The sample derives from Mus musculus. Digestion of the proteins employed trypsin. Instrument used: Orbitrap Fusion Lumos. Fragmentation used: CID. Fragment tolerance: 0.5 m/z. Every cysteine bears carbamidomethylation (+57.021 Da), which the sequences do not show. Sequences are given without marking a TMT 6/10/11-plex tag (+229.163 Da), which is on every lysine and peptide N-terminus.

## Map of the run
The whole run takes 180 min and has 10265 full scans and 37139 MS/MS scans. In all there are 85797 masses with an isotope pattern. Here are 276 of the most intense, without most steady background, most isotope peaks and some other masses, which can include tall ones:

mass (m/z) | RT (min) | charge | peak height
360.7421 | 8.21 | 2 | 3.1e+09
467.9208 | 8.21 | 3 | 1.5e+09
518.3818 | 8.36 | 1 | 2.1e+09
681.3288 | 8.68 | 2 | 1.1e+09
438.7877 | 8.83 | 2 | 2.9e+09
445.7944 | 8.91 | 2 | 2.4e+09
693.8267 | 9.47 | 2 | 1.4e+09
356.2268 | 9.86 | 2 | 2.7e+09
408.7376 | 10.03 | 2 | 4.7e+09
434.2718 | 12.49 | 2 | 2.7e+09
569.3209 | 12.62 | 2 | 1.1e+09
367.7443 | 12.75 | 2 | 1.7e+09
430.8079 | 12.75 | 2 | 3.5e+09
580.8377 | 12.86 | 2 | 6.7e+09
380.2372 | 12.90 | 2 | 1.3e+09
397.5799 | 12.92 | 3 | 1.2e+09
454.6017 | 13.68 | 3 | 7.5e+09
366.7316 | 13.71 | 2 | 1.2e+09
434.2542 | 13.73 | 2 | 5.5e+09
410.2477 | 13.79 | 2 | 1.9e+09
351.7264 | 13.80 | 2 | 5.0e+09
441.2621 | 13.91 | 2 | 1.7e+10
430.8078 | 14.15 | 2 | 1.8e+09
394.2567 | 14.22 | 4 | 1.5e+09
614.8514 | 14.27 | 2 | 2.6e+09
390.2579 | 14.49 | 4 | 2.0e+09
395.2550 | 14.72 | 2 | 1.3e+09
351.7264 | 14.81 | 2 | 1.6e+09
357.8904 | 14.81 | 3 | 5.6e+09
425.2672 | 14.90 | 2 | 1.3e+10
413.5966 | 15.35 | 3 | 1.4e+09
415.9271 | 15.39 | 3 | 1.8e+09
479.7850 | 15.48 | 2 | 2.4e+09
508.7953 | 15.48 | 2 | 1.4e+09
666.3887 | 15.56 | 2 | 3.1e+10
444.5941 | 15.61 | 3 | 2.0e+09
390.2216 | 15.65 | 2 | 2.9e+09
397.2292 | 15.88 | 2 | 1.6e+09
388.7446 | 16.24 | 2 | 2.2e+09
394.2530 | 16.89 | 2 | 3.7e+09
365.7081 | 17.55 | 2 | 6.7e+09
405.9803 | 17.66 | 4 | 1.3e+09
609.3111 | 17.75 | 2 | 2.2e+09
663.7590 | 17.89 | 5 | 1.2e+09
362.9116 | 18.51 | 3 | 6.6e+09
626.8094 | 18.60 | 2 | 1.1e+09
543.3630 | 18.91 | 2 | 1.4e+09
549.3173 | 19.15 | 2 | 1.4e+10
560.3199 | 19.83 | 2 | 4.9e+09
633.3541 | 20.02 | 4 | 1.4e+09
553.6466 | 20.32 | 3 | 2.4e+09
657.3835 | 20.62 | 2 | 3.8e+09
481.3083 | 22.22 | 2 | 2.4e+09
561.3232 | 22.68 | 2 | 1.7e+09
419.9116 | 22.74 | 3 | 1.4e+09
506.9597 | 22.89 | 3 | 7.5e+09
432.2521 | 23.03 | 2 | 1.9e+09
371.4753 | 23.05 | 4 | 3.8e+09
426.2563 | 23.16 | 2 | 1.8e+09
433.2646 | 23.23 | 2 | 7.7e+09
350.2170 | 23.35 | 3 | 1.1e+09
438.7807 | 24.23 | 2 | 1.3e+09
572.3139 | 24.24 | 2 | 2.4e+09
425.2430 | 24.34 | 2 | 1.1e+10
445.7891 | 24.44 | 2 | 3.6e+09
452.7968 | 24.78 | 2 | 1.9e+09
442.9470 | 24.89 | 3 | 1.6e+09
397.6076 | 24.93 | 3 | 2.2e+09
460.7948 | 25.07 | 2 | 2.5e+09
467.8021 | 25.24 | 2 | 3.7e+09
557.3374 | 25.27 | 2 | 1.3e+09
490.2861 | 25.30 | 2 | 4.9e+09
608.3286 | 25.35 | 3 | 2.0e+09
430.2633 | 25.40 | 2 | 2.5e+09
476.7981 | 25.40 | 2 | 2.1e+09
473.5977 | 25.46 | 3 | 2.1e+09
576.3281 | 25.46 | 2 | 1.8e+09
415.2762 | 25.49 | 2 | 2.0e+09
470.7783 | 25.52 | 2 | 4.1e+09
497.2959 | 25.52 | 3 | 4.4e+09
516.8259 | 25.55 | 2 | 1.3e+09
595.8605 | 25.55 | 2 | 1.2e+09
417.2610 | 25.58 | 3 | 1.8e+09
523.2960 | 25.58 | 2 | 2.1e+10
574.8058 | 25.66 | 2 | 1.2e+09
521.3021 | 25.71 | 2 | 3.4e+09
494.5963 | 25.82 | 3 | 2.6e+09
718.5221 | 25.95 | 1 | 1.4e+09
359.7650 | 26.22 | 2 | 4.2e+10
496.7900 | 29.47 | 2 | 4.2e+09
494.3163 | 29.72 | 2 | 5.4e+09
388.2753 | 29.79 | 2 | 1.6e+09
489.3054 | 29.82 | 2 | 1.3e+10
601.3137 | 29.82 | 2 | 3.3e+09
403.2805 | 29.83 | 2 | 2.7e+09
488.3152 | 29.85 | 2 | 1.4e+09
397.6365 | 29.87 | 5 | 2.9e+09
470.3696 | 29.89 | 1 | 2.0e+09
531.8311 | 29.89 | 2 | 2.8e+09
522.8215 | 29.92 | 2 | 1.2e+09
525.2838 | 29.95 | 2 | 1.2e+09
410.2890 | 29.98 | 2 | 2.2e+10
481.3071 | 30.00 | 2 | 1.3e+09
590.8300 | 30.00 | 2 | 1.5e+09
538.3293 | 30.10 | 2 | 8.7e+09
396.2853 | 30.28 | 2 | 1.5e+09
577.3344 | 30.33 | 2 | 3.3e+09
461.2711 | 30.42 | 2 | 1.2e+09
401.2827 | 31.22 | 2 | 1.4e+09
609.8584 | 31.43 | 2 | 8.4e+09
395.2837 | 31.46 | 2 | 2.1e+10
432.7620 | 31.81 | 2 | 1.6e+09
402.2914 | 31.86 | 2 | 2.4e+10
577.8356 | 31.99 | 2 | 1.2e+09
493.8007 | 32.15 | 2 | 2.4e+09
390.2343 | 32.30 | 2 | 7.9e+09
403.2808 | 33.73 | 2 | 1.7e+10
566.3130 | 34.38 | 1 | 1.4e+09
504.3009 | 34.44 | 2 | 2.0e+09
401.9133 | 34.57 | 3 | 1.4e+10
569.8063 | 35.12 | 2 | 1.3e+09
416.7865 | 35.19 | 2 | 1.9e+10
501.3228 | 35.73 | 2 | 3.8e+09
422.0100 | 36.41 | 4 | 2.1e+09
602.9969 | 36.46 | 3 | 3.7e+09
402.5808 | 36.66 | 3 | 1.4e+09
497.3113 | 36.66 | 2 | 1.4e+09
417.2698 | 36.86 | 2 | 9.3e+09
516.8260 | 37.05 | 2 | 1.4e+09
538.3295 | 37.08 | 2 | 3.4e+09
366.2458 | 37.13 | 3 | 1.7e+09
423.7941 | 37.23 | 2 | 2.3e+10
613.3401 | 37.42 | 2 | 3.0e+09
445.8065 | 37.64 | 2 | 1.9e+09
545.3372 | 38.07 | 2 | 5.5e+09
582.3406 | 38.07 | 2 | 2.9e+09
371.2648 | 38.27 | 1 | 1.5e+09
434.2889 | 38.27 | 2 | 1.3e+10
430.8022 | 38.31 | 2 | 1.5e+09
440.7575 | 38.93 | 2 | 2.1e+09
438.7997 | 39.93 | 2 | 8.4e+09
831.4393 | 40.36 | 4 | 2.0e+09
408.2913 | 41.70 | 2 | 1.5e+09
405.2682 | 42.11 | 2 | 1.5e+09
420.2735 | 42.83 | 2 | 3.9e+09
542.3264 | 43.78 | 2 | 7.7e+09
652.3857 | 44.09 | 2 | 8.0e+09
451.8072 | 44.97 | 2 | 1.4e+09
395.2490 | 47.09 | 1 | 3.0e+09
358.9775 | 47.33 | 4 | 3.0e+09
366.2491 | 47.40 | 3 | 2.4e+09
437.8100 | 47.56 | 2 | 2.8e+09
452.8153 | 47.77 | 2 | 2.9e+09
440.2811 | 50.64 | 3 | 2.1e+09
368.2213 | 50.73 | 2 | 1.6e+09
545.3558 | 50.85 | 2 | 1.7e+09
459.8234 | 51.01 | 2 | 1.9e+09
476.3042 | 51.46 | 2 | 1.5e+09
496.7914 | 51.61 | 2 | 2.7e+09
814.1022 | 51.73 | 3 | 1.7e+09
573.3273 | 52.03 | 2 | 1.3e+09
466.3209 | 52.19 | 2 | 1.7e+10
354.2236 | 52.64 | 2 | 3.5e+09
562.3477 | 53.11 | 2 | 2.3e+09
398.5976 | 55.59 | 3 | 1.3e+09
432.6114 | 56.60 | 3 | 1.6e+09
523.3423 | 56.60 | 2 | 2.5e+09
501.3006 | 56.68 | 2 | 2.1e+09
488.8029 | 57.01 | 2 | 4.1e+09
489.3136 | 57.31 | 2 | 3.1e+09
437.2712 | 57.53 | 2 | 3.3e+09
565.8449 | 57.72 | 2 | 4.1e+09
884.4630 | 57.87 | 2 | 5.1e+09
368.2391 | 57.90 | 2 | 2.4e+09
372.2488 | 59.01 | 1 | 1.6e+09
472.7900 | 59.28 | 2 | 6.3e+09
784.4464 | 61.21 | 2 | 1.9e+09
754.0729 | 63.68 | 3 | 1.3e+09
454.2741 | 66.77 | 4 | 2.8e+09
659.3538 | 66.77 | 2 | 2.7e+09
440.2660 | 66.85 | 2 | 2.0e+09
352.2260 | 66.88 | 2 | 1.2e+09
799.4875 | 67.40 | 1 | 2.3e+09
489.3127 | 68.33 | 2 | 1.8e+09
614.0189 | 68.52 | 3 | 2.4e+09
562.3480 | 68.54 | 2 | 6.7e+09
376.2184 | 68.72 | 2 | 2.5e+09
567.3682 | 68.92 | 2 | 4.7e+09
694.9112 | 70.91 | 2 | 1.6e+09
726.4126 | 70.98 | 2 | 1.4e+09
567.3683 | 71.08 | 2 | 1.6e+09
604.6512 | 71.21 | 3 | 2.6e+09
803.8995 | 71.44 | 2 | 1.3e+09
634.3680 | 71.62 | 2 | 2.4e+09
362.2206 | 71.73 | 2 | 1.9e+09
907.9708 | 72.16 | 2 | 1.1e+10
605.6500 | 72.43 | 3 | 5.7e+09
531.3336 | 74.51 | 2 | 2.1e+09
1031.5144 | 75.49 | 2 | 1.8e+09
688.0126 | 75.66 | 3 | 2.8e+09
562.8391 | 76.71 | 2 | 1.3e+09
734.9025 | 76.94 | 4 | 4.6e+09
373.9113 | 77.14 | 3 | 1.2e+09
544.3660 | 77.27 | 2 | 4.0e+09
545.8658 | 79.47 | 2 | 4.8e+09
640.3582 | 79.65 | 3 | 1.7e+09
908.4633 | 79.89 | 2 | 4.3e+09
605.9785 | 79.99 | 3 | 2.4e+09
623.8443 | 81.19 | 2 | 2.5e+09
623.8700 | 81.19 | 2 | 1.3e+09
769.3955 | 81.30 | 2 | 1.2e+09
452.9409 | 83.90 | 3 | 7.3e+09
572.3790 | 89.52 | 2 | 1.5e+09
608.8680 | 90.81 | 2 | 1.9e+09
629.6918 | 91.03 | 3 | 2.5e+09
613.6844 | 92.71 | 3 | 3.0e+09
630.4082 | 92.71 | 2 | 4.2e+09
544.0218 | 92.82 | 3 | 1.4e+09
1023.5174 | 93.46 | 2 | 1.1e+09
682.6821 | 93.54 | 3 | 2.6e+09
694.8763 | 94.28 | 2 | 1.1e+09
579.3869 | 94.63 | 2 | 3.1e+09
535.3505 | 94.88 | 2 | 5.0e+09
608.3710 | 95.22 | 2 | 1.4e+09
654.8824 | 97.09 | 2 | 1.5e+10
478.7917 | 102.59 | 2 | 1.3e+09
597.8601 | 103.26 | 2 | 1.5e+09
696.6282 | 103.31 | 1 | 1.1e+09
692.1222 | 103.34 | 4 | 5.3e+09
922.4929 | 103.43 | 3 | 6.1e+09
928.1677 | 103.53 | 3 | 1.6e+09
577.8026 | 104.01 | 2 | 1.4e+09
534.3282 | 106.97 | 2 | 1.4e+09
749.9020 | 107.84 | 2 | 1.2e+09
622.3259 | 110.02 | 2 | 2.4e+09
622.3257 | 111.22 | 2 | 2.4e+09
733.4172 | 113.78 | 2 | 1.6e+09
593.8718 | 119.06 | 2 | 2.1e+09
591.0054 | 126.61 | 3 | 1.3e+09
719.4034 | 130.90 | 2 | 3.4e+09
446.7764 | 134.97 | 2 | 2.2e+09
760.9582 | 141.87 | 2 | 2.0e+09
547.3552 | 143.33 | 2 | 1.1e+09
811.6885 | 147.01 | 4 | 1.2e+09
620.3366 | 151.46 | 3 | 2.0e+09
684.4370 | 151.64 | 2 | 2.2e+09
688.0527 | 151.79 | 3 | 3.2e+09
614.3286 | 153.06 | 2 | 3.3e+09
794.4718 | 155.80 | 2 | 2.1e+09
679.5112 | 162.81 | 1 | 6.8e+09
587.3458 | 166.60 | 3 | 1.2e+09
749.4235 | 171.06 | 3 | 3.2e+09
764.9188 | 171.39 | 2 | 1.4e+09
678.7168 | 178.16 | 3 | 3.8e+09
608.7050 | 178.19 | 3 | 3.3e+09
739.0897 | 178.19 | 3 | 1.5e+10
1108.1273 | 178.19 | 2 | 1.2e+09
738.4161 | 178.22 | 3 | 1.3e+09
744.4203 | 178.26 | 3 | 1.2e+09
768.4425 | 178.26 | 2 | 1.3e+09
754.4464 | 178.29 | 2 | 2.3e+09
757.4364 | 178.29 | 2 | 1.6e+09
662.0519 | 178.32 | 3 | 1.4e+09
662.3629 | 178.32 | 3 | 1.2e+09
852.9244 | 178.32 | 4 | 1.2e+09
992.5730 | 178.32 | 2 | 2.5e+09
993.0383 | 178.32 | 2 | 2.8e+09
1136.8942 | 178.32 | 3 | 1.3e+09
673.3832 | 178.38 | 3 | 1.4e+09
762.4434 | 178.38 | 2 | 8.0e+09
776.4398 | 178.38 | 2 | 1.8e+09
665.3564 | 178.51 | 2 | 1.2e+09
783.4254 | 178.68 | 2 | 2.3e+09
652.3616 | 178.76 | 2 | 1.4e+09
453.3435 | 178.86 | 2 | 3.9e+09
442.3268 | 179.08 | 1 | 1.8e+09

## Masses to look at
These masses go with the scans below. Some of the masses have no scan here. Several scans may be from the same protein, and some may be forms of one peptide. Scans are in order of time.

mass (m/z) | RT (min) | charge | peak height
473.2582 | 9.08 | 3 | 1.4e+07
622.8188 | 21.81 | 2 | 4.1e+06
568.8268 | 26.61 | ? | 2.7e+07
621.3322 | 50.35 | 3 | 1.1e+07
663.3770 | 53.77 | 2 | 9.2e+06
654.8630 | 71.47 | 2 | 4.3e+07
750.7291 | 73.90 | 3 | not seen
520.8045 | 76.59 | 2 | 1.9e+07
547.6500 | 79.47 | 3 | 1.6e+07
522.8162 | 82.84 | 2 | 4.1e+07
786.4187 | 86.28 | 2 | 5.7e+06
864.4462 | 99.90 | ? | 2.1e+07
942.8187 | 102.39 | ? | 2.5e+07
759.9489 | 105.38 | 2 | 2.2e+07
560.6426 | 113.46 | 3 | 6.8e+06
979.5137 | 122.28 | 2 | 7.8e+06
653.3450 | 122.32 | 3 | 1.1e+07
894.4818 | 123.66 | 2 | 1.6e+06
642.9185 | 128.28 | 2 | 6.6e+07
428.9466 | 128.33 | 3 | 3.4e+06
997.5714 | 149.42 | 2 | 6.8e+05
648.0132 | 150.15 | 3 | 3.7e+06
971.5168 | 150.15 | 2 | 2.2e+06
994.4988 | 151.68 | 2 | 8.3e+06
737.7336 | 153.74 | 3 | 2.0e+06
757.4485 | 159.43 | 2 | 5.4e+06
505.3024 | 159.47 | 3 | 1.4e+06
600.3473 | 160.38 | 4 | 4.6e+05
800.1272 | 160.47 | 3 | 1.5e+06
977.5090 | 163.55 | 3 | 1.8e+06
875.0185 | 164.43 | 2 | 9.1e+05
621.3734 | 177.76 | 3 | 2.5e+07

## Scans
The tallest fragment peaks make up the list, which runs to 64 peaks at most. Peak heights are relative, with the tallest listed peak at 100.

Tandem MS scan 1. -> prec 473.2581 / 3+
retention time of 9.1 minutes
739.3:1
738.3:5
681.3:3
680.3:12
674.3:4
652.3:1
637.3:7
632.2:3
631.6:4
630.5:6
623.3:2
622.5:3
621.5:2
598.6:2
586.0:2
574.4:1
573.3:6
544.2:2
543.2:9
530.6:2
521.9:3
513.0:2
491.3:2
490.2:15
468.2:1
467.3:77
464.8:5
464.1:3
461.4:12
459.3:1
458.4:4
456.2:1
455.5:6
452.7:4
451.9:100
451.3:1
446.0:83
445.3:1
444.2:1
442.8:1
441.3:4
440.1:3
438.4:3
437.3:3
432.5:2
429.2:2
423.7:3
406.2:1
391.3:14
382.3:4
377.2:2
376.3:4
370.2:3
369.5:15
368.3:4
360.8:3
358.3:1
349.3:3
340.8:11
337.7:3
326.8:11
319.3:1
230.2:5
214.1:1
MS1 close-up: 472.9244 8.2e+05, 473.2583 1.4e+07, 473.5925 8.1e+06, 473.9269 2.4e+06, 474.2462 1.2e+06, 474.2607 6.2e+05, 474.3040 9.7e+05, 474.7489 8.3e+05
Ions assigned: 376.3: y1 +K, 490.2: y2 +N, 637.3: y3 +M(ox), 738.3: y4 +T, 369.5: y4++, 438.4: y5++ +H, 543.2: b3 +QNA, 680.3: b4 +H, 340.8: b4++, 391.3: b5++ +T, 467.3: parent-H2O+++, 377.2: y1 13C, 491.3: y2 13C, 544.2: b3 13C, 681.3: b4 13C, 739.3: y4 13C
Call: QNAHTM(ox)NK [confident, 99%]

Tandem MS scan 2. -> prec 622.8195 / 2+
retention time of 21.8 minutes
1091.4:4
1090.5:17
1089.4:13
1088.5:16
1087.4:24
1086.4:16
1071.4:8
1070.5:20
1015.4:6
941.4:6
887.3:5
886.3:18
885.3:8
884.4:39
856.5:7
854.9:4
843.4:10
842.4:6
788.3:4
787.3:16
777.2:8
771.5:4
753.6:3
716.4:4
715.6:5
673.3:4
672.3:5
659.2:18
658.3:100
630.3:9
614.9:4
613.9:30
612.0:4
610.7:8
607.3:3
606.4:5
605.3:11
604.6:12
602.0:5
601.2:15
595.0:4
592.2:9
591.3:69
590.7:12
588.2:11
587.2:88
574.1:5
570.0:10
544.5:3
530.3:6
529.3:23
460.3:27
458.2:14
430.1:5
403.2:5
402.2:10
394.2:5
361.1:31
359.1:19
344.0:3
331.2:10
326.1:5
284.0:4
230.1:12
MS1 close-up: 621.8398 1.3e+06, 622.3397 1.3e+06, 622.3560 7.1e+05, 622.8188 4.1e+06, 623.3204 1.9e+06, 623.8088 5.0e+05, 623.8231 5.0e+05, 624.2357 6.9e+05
Ions assigned: 361.1: y3 +GER, 587.2: y5 +PE, 787.3: y7 +AE, 394.2: y7++, 886.3: y8 +V, 359.1: b1 +E, 458.2: b2 +V, 529.3: b3 +A, 658.3: b4 +E, 884.4: b6 +PE, 941.4: b7 +G, 1070.5: b8 +E, 344.0: y3-NH3, 331.2: a1, 630.3: a4, 856.5: a6, 613.9: parent-H2O++, 530.3: b3 13C, 588.2: y5 13C, 659.2: b4 13C, 788.3: y7 13C, 885.3: b6 13C, 887.3: y8 13C, 1071.4: b8 13C
Call: EVAEPEGER [confident, 99%]

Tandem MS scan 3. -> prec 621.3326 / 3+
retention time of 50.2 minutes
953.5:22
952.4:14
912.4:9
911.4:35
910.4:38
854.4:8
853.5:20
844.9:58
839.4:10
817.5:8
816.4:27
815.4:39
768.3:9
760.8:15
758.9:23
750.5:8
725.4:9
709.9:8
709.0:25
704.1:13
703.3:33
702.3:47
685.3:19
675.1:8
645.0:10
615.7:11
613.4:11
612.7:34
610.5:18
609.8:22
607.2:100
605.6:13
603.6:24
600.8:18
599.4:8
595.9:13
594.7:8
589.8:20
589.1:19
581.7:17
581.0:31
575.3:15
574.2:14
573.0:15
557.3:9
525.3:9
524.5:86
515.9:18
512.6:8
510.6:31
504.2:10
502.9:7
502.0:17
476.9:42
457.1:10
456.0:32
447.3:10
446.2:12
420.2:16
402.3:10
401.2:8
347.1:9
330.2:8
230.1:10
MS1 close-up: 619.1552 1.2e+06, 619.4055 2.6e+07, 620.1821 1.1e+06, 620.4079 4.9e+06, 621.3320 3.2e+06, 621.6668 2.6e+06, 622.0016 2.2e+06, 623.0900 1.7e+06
Ions assigned: 347.1: y3 +GDR, 446.2: y4 +V, 702.3: y6 +QQ, 815.4: y7 +I, 952.4: y8 +H, 476.9: y8++, 512.6: y9++ +A, 675.1: y12++ +PNN, 725.4: b5, 839.4: b6 +N, 910.4: b7 +A, 456.0: b7++, 524.5: b8++ +H, 581.0: b9++ +I, 645.0: b10++ +Q, 709.0: b11++ +Q, 844.9: b14++ +VGD, 685.3: y6-NH3
Call: INGPNNAHIQQVGDR [confident, 99%]

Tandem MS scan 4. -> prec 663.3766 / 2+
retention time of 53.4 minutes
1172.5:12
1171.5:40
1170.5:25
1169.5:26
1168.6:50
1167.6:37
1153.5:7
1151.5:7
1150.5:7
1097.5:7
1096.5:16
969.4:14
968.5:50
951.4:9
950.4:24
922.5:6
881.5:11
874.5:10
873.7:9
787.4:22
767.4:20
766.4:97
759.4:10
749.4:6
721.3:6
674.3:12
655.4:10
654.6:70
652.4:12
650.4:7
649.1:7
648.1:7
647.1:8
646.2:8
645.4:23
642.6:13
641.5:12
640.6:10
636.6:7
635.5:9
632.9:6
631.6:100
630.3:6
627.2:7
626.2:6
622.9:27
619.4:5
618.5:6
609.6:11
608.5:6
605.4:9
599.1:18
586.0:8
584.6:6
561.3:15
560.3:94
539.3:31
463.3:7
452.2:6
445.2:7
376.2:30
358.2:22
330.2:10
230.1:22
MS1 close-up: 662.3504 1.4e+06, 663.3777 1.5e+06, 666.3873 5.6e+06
Ions assigned: 376.2: y1 +K, 539.3: y2 +Y, 652.4: y3 +L, 766.4: y4 +N, 881.5: y5 +D, 968.5: y6 +S, 358.2: b1 +Q, 445.2: b2 +S, 560.3: b3 +D, 674.3: b4 +N, 787.4: b5 +L, 950.4: b6 +Y, 749.4: y4-NH3, 330.2: a1, 759.4: a5, 922.5: a6, 654.6: parent-H2O++, 561.3: b3 13C, 767.4: y4 13C, 951.4: b6 13C, 969.4: y6 13C
Call: QSDNLYK [confident, 99%]

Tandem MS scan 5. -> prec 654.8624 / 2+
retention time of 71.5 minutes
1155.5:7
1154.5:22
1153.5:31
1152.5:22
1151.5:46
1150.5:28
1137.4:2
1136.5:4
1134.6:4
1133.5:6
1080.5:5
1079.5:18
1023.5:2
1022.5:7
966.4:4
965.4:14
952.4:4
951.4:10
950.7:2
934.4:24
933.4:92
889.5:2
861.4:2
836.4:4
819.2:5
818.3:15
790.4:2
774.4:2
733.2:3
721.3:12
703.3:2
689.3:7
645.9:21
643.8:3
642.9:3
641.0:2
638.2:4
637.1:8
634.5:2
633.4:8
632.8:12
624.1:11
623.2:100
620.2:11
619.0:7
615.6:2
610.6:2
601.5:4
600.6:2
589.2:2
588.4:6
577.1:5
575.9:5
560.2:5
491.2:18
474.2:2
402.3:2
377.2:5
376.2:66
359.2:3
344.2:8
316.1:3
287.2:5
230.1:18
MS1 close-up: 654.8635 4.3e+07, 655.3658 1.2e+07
Ions assigned: 376.2: y1 +K, 491.2: y2 +D, 620.2: y3 +E, 721.3: y4 +T, 965.4: y6 +PF, 1022.5: y7 +G, 287.2: b1 +G, 344.2: b2 +G, 588.4: b4 +PF, 689.3: b5 +T, 818.3: b6 +E, 933.4: b7 +D, 359.2: y1-NH3, 474.2: y2-NH3, 703.3: y4-H2O, 316.1: a2, 790.4: a6, 645.9: parent-H2O++, 377.2: y1 13C, 589.2: b4 13C, 819.2: b6 13C, 934.4: b7 13C, 966.4: y6 13C, 1023.5: y7 13C
Call: GGPFTEDK [confident, 99%]

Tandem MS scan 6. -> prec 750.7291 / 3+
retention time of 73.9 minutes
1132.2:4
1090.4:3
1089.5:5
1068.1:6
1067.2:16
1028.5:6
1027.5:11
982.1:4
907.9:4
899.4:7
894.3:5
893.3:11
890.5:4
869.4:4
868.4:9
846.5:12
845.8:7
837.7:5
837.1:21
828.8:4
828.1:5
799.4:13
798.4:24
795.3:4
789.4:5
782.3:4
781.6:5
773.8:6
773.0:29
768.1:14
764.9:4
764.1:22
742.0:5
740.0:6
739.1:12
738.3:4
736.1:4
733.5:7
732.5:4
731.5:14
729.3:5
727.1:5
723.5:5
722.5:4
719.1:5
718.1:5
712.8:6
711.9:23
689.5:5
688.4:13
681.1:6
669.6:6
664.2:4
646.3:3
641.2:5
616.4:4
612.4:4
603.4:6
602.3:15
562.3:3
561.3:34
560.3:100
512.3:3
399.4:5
Ions assigned: 560.3: y3 +PSK, 688.4: y4 +Q, 789.4: y5 +T, 890.5: y6 +T, 612.4: y9++ +GM(ox)E, 602.3: b4, 798.4: b6 +PV, 899.4: b7 +T, 1027.5: b8 +Q, 731.5: b12++, 845.8: b14++ +TQ, 773.0: b13-H2O++, 837.1: b14-H2O++, 561.3: y3 13C, 603.4: b4 13C, 689.5: y4 13C, 799.4: b6 13C, 1028.5: b8 13C
Call: VDGTPVTQGM(ox)ETTQPSK [confident, 99%]

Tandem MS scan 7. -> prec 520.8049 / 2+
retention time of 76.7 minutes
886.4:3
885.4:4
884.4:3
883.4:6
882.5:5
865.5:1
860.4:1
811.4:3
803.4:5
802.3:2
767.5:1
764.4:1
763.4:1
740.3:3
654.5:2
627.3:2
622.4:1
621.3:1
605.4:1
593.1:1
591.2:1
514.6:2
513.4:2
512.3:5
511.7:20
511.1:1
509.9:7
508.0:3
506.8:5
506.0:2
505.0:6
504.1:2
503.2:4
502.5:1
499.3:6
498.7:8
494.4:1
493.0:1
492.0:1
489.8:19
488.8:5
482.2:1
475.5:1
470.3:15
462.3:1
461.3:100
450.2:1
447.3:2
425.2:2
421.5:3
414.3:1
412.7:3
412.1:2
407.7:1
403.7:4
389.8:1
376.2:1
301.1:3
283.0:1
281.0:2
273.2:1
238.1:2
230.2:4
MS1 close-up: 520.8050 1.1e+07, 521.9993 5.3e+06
Ions assigned: none
Call: no peptide assigned

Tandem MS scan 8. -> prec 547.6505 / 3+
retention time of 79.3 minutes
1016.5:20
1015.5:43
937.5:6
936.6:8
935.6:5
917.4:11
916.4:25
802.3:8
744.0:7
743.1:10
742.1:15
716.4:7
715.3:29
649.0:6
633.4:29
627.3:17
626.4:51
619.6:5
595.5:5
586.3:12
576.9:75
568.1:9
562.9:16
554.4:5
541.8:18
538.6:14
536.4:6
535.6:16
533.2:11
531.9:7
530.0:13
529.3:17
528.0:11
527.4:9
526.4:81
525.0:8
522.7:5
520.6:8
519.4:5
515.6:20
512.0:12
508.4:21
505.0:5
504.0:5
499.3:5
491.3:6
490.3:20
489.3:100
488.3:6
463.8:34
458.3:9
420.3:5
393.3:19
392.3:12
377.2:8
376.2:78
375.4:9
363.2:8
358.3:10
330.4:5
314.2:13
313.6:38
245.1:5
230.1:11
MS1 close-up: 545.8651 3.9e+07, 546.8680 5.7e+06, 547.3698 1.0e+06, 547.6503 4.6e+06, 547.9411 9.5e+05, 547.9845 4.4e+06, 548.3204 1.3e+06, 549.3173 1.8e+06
Ions assigned: 376.2: y1 +K, 489.3: y2 +L, 245.1: y2++, 626.4: y3 +H, 313.6: y3++, 363.2: y4++ +V, 420.3: y5++ +N, 463.8: y6++ +S, 649.0: y9++ +LQE, 458.3: b2 +DL, 586.3: b3 +Q, 715.3: b4 +E, 802.3: b5 +S, 916.4: b6 +N, 1015.5: b7 +V, 508.4: b7++, 576.9: b8++ +H, 633.4: b9++ +L, 519.4: y7-H2O++, 499.3: b7-H2O++, 358.3: y1-H2O or b4++, 541.8: parent-H2O+++, 377.2: y1 13C, 490.3: y2 13C, 627.3: y3 13C, 716.4: b4 13C, 917.4: b6 13C, 1016.5: b7 13C
Call: DLQESNVHLK [confident, 99%]

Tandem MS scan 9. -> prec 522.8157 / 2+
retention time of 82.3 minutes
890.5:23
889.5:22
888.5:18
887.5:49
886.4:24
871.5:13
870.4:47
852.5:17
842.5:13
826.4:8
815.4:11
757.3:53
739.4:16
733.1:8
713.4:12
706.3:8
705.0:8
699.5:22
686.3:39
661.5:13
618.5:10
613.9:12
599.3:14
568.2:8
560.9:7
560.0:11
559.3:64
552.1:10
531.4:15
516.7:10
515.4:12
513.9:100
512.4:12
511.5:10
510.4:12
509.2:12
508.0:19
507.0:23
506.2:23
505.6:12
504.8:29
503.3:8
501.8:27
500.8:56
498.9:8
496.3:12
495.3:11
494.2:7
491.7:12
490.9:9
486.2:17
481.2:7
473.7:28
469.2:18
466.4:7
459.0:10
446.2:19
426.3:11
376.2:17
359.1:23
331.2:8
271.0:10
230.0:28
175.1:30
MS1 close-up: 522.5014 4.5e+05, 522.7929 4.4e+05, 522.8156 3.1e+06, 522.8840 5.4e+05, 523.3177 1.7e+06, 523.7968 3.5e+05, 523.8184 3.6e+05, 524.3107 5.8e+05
Ions assigned: 175.1: y1 +R, 486.2: y4 +PTL, 599.3: y5 +L, 686.3: y6 +S, 359.1: b1 +E, 446.2: b2 +S, 559.3: b3 +L, 757.3: b5 +PT, 870.4: b6 +L, 469.2: y4-NH3, 739.4: b5-H2O, 852.5: b6-H2O, 331.2: a1, 513.9: parent-H2O++, 871.5: b6 13C
Call: ESLPTLR [fairly confident, 90%]

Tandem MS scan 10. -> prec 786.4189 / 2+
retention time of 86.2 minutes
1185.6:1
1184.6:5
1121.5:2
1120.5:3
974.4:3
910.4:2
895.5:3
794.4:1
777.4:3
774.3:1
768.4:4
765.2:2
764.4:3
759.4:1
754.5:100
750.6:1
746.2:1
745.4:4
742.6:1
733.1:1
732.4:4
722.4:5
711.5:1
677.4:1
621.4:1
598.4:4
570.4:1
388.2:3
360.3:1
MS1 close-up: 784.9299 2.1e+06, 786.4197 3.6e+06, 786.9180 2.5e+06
Ions assigned: 974.4: y8, 1184.6: y10 +PL, 388.2: b2 +GT, 598.4: b4 +PL, 895.5: b7 +PVT, 360.3: a2, 1185.6: y10 13C
Call: GTPLPVTPEM(ox)ER [fairly confident, 90%]

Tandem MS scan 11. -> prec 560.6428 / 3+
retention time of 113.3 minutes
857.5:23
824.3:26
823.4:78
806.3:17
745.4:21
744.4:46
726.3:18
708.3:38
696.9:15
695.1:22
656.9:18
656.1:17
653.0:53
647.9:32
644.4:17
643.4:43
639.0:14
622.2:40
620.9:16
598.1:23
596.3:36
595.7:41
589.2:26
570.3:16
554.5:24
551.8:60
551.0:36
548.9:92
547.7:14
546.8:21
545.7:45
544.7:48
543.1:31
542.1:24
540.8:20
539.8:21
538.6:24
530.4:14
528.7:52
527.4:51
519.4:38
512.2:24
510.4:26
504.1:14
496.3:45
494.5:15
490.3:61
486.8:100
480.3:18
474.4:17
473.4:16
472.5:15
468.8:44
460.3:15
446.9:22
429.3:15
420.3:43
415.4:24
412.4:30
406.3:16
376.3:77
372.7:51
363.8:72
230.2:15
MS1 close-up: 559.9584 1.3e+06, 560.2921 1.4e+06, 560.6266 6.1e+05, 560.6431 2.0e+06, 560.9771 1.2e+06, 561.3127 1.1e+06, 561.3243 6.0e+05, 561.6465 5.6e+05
Ions assigned: 376.3: y1 +K, 490.3: y2 +N, 708.3: y3 +W(diox), 823.4: y4 +D, 412.4: y4++, 468.8: y5++ +I, 519.4: y6++ +T, 480.3: b2 +HL, 643.4: b3 +Y, 744.4: b4 +T, 372.7: b4++, 857.5: b5 +I, 429.3: b5++, 486.8: b6++ +D, 595.7: b7++ +W(diox), 653.0: b8++ +N, 726.3: b4-H2O, 644.4: b3 13C, 745.4: b4 13C, 824.3: y4 13C
Call: HLYTIDW(diox)NK [fairly confident, 90%]

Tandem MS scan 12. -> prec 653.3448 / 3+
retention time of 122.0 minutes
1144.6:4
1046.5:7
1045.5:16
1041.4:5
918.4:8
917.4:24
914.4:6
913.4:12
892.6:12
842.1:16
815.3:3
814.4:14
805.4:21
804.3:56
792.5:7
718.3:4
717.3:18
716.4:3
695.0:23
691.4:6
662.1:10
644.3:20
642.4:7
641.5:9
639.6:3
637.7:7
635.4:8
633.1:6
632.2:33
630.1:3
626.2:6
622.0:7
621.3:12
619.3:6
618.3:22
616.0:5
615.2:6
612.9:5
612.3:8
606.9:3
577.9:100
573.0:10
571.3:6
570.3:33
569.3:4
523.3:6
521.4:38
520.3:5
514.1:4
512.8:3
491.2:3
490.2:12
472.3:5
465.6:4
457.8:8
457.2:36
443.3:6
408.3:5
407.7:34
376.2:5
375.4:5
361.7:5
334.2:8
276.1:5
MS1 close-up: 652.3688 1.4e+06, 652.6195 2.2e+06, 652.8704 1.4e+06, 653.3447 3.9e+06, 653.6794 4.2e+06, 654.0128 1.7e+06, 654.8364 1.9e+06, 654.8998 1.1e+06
Ions assigned: 276.1: y2 +TR, 490.2: y4 +DV, 618.3: y5 +Q, 717.3: y6 +V, 804.3: y7 +S, 917.4: y8 +L, 1045.5: y9 +Q, 523.3: y9++, 1144.6: y10 +V, 573.0: y10++, 695.0: y12++ +PM(ox), 570.3: b3 +EPN, 814.4: b5 +PM(ox), 407.7: b5++, 913.4: b6 +V, 457.2: b6++, 1041.4: b7 +Q, 521.4: b7++, 577.9: b8++ +L, 621.3: b9++ +S, 842.1: b13++, 892.6: b14++ +T, 472.3: y4-H2O, 612.3: b9-H2O++, 662.1: b10-H2O++, 491.2: y4 13C, 571.3: b3 13C, 619.3: y5 13C, 718.3: y6 13C, 805.4: y7 13C, 815.3: b5 13C, 914.4: b6 13C, 918.4: y8 13C, 1046.5: y9 13C
Call: EPNPM(ox)VQLSVQDVTR [confident, 99%]

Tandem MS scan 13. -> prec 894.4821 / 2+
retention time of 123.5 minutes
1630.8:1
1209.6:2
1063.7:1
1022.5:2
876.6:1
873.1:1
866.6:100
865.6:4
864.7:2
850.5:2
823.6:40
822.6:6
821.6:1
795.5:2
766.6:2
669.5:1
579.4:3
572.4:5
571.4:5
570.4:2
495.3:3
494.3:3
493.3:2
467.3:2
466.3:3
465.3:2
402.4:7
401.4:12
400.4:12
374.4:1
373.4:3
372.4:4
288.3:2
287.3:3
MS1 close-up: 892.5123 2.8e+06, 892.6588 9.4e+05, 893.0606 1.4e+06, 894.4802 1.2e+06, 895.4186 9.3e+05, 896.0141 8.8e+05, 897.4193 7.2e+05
Ions assigned: 766.6: y4, 1209.6: y8, 579.4: b3 +AYD, 1022.5: b7
Call: AYDLQSDNLYK [tentative, 60%]

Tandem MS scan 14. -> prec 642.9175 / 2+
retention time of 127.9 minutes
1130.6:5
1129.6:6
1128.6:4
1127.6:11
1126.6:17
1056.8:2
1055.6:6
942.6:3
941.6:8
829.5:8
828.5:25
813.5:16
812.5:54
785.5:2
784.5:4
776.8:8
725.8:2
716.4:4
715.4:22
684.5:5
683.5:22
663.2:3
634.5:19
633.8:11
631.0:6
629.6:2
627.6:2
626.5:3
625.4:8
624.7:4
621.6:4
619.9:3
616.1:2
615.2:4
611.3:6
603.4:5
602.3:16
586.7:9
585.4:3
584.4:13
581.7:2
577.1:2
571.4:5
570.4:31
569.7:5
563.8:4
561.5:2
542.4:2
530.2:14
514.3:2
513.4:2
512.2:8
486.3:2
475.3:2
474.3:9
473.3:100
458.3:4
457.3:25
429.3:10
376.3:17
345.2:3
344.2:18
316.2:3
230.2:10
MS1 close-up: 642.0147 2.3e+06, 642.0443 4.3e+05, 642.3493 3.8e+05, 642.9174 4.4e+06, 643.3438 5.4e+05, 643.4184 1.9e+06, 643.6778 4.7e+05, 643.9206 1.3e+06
Ions assigned: 376.3: y1 +K, 473.3: y2 +P, 602.3: y3 +E, 715.4: y4 +L, 828.5: y5 +L, 941.6: y6 +I, 344.2: b1 +N, 457.3: b2 +I, 570.4: b3 +L, 683.5: b4 +L, 812.5: b5 +E, 584.4: y3-H2O, 316.2: a1, 429.3: a2, 542.4: a3, 784.5: a5, 633.8: parent-H2O++, 458.3: b2 13C, 474.3: y2 13C, 571.4: b3 13C, 585.4: y3-H2O 13C, 603.4: y3 13C, 684.5: b4 13C, 716.4: y4 13C, 813.5: b5 13C, 829.5: y5 13C, 942.6: y6 13C
Call: NILLEPK [confident, 99%]

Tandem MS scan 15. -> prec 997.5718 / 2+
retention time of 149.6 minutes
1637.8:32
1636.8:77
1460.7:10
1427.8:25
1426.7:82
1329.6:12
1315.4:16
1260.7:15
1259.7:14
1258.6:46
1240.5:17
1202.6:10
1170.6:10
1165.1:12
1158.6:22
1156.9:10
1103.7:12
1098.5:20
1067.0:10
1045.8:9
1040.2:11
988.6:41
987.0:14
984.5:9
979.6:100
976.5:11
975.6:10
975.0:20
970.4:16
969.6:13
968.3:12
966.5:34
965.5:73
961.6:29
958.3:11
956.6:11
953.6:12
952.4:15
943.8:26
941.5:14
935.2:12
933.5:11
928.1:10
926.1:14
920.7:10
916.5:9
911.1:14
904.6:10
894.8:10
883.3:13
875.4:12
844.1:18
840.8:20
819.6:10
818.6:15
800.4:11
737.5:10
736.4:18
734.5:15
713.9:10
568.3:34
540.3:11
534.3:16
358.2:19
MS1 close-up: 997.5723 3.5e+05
Ions assigned: 534.3: y3 +GTK, 734.5: y5 +SI, 1258.6: y9, 1426.7: y11 +PA, 713.9: y11++, 1636.8: y13 +PL, 358.2: b1 +Q, 568.3: b3 +PL, 736.4: b5 +PA, 1260.7: b9, 1460.7: b11 +SI, 979.6: b7-NH3, 540.3: a3, 1329.6: y10 or b10-H2O, 988.6: parent-H2O++, 737.5: b5 13C, 1259.7: y9 13C, 1427.8: y11 13C, 1637.8: y13 13C
Call: QPLPAPYTYSIGTK [fairly confident, 90%]

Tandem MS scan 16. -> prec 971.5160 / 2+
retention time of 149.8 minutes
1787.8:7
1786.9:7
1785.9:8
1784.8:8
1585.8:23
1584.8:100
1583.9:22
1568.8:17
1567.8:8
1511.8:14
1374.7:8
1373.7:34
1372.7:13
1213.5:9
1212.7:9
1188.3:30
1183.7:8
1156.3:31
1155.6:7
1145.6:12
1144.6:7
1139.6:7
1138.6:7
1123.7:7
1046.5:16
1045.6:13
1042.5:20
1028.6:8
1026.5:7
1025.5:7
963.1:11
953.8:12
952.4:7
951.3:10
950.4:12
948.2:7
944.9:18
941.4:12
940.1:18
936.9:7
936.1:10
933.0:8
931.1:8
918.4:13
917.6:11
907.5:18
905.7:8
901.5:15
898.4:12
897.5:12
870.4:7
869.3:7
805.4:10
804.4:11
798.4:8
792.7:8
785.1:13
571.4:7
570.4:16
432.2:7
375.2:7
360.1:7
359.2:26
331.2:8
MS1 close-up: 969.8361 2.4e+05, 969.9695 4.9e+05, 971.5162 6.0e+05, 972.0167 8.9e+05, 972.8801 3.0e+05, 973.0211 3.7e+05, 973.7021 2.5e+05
Compared with scan 12, this peptide measures about 16.00 Da lighter. The peaks in common include that scan's b3, y7, y8, y9 and y10. Shifted by that mass: scan 12's b5 to 798.4, b6 to 897.5, b7 to 1025.5.
Ions assigned: 375.2: y3 +VTR, 804.4: y7, 917.6: y8 +L, 1045.6: y9 +Q, 1144.6: y10 +V, 1372.7: y12 +PM, 1583.9: y14 +PN, 792.7: y14++, 359.2: b1 +E, 570.4: b3 +PN, 798.4: b5 +PM, 897.5: b6 +V, 1025.5: b7 +Q, 1138.6: b8 +L, 1567.8: b12, 1028.6: y9-NH3, 331.2: a1, 360.1: b1 13C, 571.4: b3 13C, 1139.6: b8 13C
Call: EPNPMVQLSVQDVTR [confident, 99%]

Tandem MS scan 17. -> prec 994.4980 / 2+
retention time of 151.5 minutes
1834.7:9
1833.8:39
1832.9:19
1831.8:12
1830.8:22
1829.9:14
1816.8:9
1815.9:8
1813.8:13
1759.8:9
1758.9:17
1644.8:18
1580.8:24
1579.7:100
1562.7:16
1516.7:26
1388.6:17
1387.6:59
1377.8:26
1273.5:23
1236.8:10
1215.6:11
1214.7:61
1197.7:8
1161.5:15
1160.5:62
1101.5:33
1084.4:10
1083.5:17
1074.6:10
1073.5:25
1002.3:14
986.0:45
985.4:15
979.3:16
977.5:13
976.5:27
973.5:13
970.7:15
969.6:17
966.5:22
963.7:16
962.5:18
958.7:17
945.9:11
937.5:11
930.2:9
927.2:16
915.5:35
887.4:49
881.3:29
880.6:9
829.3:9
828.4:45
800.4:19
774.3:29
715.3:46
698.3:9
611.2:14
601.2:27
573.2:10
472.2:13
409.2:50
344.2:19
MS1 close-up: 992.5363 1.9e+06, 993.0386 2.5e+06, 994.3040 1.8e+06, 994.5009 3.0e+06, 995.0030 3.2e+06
Ions assigned: 409.2: y3 +SFR, 611.2: y5 +SD, 774.3: y6 +Y, 887.4: y7 +L, 1073.5: y9 +SV, 1160.5: y10 +S, 1273.5: y11 +I, 1387.6: y12 +N, 1516.7: y13 +E, 1644.8: y14 +Q, 344.2: b1 +N, 472.2: b2 +Q, 601.2: b3 +E, 715.3: b4 +N, 828.4: b5 +I, 915.5: b6 +S, 1002.3: b7 +S, 1101.5: b8 +V, 1214.7: b9 +L, 1377.8: b10 +Y, 1579.7: b12 +SD, 1813.8: b14 +SF, 698.3: b4-NH3, 1083.5: b8-H2O, 1197.7: b9-NH3, 1562.7: b12-NH3, 573.2: a3, 800.4: a5, 829.3: b5 13C, 1074.6: y9 13C, 1084.4: b8-H2O 13C, 1161.5: y10 13C, 1215.6: b9 13C, 1388.6: y12 13C, 1580.8: b12 13C
Call: NQENISSVLYSDSFR [confident, 99%]

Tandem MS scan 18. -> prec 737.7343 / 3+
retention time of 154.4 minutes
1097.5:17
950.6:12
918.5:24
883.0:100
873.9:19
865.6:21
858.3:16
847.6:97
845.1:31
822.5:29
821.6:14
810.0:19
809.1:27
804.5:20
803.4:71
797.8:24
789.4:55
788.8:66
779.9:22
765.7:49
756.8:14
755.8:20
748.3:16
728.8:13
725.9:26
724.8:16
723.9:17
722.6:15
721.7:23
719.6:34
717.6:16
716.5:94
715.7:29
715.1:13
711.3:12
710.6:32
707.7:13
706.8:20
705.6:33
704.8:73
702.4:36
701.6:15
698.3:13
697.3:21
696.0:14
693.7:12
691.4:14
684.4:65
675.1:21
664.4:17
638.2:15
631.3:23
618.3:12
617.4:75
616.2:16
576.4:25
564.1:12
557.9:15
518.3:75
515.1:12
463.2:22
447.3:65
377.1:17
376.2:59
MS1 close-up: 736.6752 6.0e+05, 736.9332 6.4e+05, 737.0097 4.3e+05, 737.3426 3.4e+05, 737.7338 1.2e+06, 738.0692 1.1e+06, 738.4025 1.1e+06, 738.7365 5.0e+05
Ions assigned: 376.2: y1 +K, 447.3: y2 +A, 518.3: y3 +A, 617.4: y4 +V, 716.5: y5 +V, 950.6: y7 +FS, 702.4: b4, 557.9: b8++, 631.3: b9++ +M(ox), 748.3: b11++ +FS, 797.8: b12++ +V, 847.6: b13++ +V, 883.0: b14++ +A, 918.5: b15++ +A, 696.0: b10-H2O++ or y11-H2O++, 704.8: y11++ or b10++, 803.4: b5 or y6, 377.1: y1 13C, 618.3: y4 13C, 717.6: y5 13C
Call: TSFHTPVDM(ox)FSVVAAK [confident, 99%]

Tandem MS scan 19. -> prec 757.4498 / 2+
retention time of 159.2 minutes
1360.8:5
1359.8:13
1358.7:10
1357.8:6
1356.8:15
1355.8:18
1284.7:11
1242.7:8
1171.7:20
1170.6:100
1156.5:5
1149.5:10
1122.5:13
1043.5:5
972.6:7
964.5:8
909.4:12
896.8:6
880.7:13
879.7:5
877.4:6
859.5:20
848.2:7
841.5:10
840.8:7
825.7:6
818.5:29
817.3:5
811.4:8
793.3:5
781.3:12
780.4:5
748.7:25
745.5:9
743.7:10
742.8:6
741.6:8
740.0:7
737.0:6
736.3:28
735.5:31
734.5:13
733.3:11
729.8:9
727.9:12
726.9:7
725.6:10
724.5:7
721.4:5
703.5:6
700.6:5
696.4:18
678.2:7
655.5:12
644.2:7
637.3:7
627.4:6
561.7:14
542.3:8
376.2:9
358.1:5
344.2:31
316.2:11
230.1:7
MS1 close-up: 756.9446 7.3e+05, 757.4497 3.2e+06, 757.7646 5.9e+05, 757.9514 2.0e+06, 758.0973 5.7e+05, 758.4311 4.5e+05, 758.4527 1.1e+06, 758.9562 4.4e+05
Ions assigned: 696.4: y6, 859.5: y7 +Y, 972.6: y8 +I, 1170.6: y10 +PT, 344.2: b1 +N, 542.3: b3 +PT, 655.5: b4 +I, 818.5: b5 +Y, 1242.7: b9, 841.5: y7-H2O, 637.3: b4-H2O, 316.2: a1, 627.4: a4, 748.7: parent-H2O++, 1171.7: y10 13C
Call: NPTIYPLTLPR [confident, 99%]

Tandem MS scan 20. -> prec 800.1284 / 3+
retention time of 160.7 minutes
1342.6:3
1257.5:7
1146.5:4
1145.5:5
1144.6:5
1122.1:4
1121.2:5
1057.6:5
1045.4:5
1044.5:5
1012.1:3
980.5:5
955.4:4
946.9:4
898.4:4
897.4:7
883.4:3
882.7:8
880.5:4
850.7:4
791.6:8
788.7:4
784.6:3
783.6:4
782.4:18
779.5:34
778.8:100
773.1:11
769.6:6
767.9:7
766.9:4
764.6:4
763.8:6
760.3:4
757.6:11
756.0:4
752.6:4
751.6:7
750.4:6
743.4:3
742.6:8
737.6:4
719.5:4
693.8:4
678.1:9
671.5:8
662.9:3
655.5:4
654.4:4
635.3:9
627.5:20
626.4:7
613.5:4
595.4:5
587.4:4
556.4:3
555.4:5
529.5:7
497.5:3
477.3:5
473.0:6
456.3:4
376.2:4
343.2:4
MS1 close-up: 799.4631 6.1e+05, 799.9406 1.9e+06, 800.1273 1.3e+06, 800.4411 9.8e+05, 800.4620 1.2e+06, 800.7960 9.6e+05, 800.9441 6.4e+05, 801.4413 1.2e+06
Ions assigned: 376.2: y1 +K, 477.3: y2 +T, 635.3: y4 +GT, 750.4: y5 +D, 897.4: y6 +M(ox), 1044.5: y7 +F, 671.5: y10++ +PVT, 587.4: b1 +K, 1057.6: b5, 627.5: b7++ +PV, 678.1: b8++ +T, 751.6: b9++ +F, 882.7: b11++ +M(ox)D, 1012.1: b14++ +GTT, 779.5: b3-H2O, 742.6: b9-H2O++, 769.6: a3, 898.4: y6 13C
Call: KPIM(ox)LPVTFM(ox)DGTTK [confident, 99%]

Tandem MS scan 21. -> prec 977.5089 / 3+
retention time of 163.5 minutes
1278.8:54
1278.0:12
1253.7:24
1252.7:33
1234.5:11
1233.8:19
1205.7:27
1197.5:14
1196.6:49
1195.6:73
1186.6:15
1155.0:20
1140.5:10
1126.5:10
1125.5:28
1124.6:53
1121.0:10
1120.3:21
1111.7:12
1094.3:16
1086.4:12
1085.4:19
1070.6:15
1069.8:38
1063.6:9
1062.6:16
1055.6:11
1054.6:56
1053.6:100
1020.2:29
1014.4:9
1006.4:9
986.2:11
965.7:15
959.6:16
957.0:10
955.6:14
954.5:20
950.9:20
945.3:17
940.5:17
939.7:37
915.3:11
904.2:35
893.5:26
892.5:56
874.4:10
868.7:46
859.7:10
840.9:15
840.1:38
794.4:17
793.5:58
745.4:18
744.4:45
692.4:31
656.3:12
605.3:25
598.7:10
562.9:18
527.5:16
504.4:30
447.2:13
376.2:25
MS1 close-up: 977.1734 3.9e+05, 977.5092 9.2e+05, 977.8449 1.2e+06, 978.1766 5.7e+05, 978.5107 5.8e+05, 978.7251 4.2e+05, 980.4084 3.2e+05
Ions assigned: 376.2: y1 +K, 447.2: y2 +A, 504.4: y3 +G, 605.3: y4 +T, 692.4: y5 +S, 793.5: y6 +T, 892.5: y7 +V, 1062.6: y9 +GI, 840.1: y14++, 868.7: y15++ +G, 904.2: y16++ +A, 939.7: y17++ +A, 1094.3: y20++ +PLV, 1186.6: y22++ +NA, 744.4: b5, 954.5: b7 +PL, 1053.6: b8 +V, 1124.6: b9 +A, 1195.6: b10 +A, 1252.7: b11 +G, 1020.2: b18++, 1069.8: b19++ +V, 1278.0: b24++, 656.3: b4-NH3, 745.4: b5 13C, 794.4: y6 13C, 893.5: y7 13C, 955.6: b7 13C, 1054.6: b8 13C, 1063.6: y9 13C, 1125.5: b9 13C, 1196.6: b10 13C, 1253.7: b11 13C
Call: DITNAPLVAAGPCDDEGIVTSTGAK [confident, 99%]

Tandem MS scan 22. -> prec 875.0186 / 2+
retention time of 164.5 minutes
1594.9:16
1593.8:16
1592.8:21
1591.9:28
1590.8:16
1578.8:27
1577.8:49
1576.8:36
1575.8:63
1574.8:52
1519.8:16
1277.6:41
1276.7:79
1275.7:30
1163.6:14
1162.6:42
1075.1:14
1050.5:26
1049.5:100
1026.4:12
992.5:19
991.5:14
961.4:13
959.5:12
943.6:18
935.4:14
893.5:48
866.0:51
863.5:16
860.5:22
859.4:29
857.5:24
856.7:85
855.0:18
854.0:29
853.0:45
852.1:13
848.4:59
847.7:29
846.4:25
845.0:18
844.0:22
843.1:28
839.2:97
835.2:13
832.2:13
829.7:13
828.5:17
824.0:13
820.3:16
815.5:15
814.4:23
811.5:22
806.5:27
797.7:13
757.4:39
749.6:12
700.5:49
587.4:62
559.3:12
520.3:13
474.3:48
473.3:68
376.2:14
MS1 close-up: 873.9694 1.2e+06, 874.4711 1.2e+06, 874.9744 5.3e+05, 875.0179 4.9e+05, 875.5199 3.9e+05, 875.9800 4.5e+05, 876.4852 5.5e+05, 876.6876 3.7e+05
Ions assigned: 376.2: y1 +K, 520.3: y3 +SG, 806.5: y7, 893.5: y8 +S, 992.5: y9 +V, 1049.5: y10 +G, 1162.6: y11 +I, 1275.7: y12 +L, 587.4: b3 +PFL, 700.5: b4 +I, 757.4: b5 +G, 856.7: b6 +V, 943.6: b7 +S, 559.3: a3, 828.5: a6, 866.0: parent-H2O++, 1050.5: y10 13C, 1163.6: y11 13C
Call: PFLIGVSGGTASGK [confident, 99%]

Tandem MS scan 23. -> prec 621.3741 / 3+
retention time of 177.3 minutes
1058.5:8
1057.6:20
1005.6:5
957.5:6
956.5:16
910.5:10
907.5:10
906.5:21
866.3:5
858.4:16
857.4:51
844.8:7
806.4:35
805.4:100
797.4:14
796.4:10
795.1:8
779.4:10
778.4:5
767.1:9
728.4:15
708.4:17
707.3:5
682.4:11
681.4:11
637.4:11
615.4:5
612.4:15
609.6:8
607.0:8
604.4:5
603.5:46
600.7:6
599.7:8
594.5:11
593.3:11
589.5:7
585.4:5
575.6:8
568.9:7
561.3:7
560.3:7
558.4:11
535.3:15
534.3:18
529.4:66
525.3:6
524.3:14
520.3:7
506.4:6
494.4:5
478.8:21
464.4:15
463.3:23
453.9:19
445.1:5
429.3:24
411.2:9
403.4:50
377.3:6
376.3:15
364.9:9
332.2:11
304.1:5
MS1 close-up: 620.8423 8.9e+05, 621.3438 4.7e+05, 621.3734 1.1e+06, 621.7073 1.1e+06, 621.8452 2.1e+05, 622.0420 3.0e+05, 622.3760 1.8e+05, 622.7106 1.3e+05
Ions assigned: 411.2: y3 +HVR, 524.3: y4 +L, 637.4: y5 +L, 708.4: y6 +A, 805.4: y7 +P, 403.4: y7++, 906.5: y8 +T, 453.9: y8++, 1005.6: y9 +V, 558.4: b3 +NLT, 728.4: b5 +GL, 857.4: b6 +E, 956.5: b7 +V, 478.8: b7++, 1057.6: b8 +T, 529.4: b8++, 795.1: b13++, 506.4: y4-H2O, 494.4: y9-H2O++, 520.3: b8-H2O++, 568.9: b9-H2O++, 429.3: a2 or b6++, 525.3: y4 13C, 806.4: y7 13C, 858.4: b6 13C, 907.5: y8 13C, 957.5: b7 13C, 1058.5: b8 13C
Call: NLTGLEVTPALLHVR [confident, 99%]

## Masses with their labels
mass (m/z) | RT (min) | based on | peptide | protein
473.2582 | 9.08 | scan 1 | QNAHTM(ox)NK | Neb
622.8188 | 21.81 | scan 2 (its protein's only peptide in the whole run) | EVAEPEGER | Smarcc2 (rests on one peptide)
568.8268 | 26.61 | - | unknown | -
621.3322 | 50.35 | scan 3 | INGPNNAHIQQVGDR | Cltc
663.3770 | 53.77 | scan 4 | QSDNLYK | Neb
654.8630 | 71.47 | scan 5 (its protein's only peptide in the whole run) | GGPFTEDK | Slc15a4 (rests on one peptide)
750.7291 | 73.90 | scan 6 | VDGTPVTQGM(ox)ETTQPSK | Anti-human Langerin 2G3 lambda chain (G0YP42)
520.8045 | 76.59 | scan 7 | unknown | -
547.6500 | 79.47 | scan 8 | DLQESNVHLK | Septin8
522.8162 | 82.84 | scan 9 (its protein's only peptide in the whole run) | ESLPTLR | Dnm2 (rests on one peptide)
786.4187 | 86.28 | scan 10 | GTPLPVTPEM(ox)ER | Neb
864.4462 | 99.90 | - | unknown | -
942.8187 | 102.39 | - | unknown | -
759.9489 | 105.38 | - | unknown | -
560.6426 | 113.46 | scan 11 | HLYTIDW(diox)NK | Neb
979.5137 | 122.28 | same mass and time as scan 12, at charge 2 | EPNPM(ox)VQLSVQDVTR | Esyt1
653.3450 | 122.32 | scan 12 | EPNPM(ox)VQLSVQDVTR | Esyt1
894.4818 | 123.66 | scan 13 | AYDLQSDNLYK (uncertain) | Neb, if the peptide is right
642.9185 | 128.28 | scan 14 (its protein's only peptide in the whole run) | NILLEPK | Scgb2b20 (rests on one peptide)
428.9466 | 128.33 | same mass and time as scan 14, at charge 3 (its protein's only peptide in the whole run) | NILLEPK | Scgb2b20 (rests on one peptide)
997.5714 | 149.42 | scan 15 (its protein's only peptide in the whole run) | QPLPAPYTYSIGTK | Ptpn23 (rests on one peptide)
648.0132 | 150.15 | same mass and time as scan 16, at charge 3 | EPNPMVQLSVQDVTR | Esyt1
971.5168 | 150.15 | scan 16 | EPNPMVQLSVQDVTR | Esyt1
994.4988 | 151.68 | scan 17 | NQENISSVLYSDSFR | Neb
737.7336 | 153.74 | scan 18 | TSFHTPVDM(ox)FSVVAAK | Neb
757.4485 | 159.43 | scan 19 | NPTIYPLTLPR | Ig-like domain-containing protein (Q9DCD9)
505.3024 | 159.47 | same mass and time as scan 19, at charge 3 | NPTIYPLTLPR | Ig-like domain-containing protein (Q9DCD9)
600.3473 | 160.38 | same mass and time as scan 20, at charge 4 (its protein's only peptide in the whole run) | KPIM(ox)LPVTFM(ox)DGTTK | Myo7a (rests on one peptide)
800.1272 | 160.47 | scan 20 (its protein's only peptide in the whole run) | KPIM(ox)LPVTFM(ox)DGTTK | Myo7a (rests on one peptide)
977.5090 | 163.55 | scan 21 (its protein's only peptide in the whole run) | DITNAPLVAAGPCDDEGIVTSTGAK | Bod1l (rests on one peptide)
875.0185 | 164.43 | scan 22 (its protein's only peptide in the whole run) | PFLIGVSGGTASGK | Uck1 (or a close relative) (rests on one peptide)
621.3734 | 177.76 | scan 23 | NLTGLEVTPALLHVR | Neb

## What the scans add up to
- Scans 1, 4, 10, 11, 17, 18 and 23: 7 peptides of Nebulin (Neb, A0A571BF58). These scans cover residues 1670-1676, 1862-1877, 2222-2238, 6708-6722, 7044-7055 and 7245-7259 of its 7523 residues. Scan 13 may belong here too.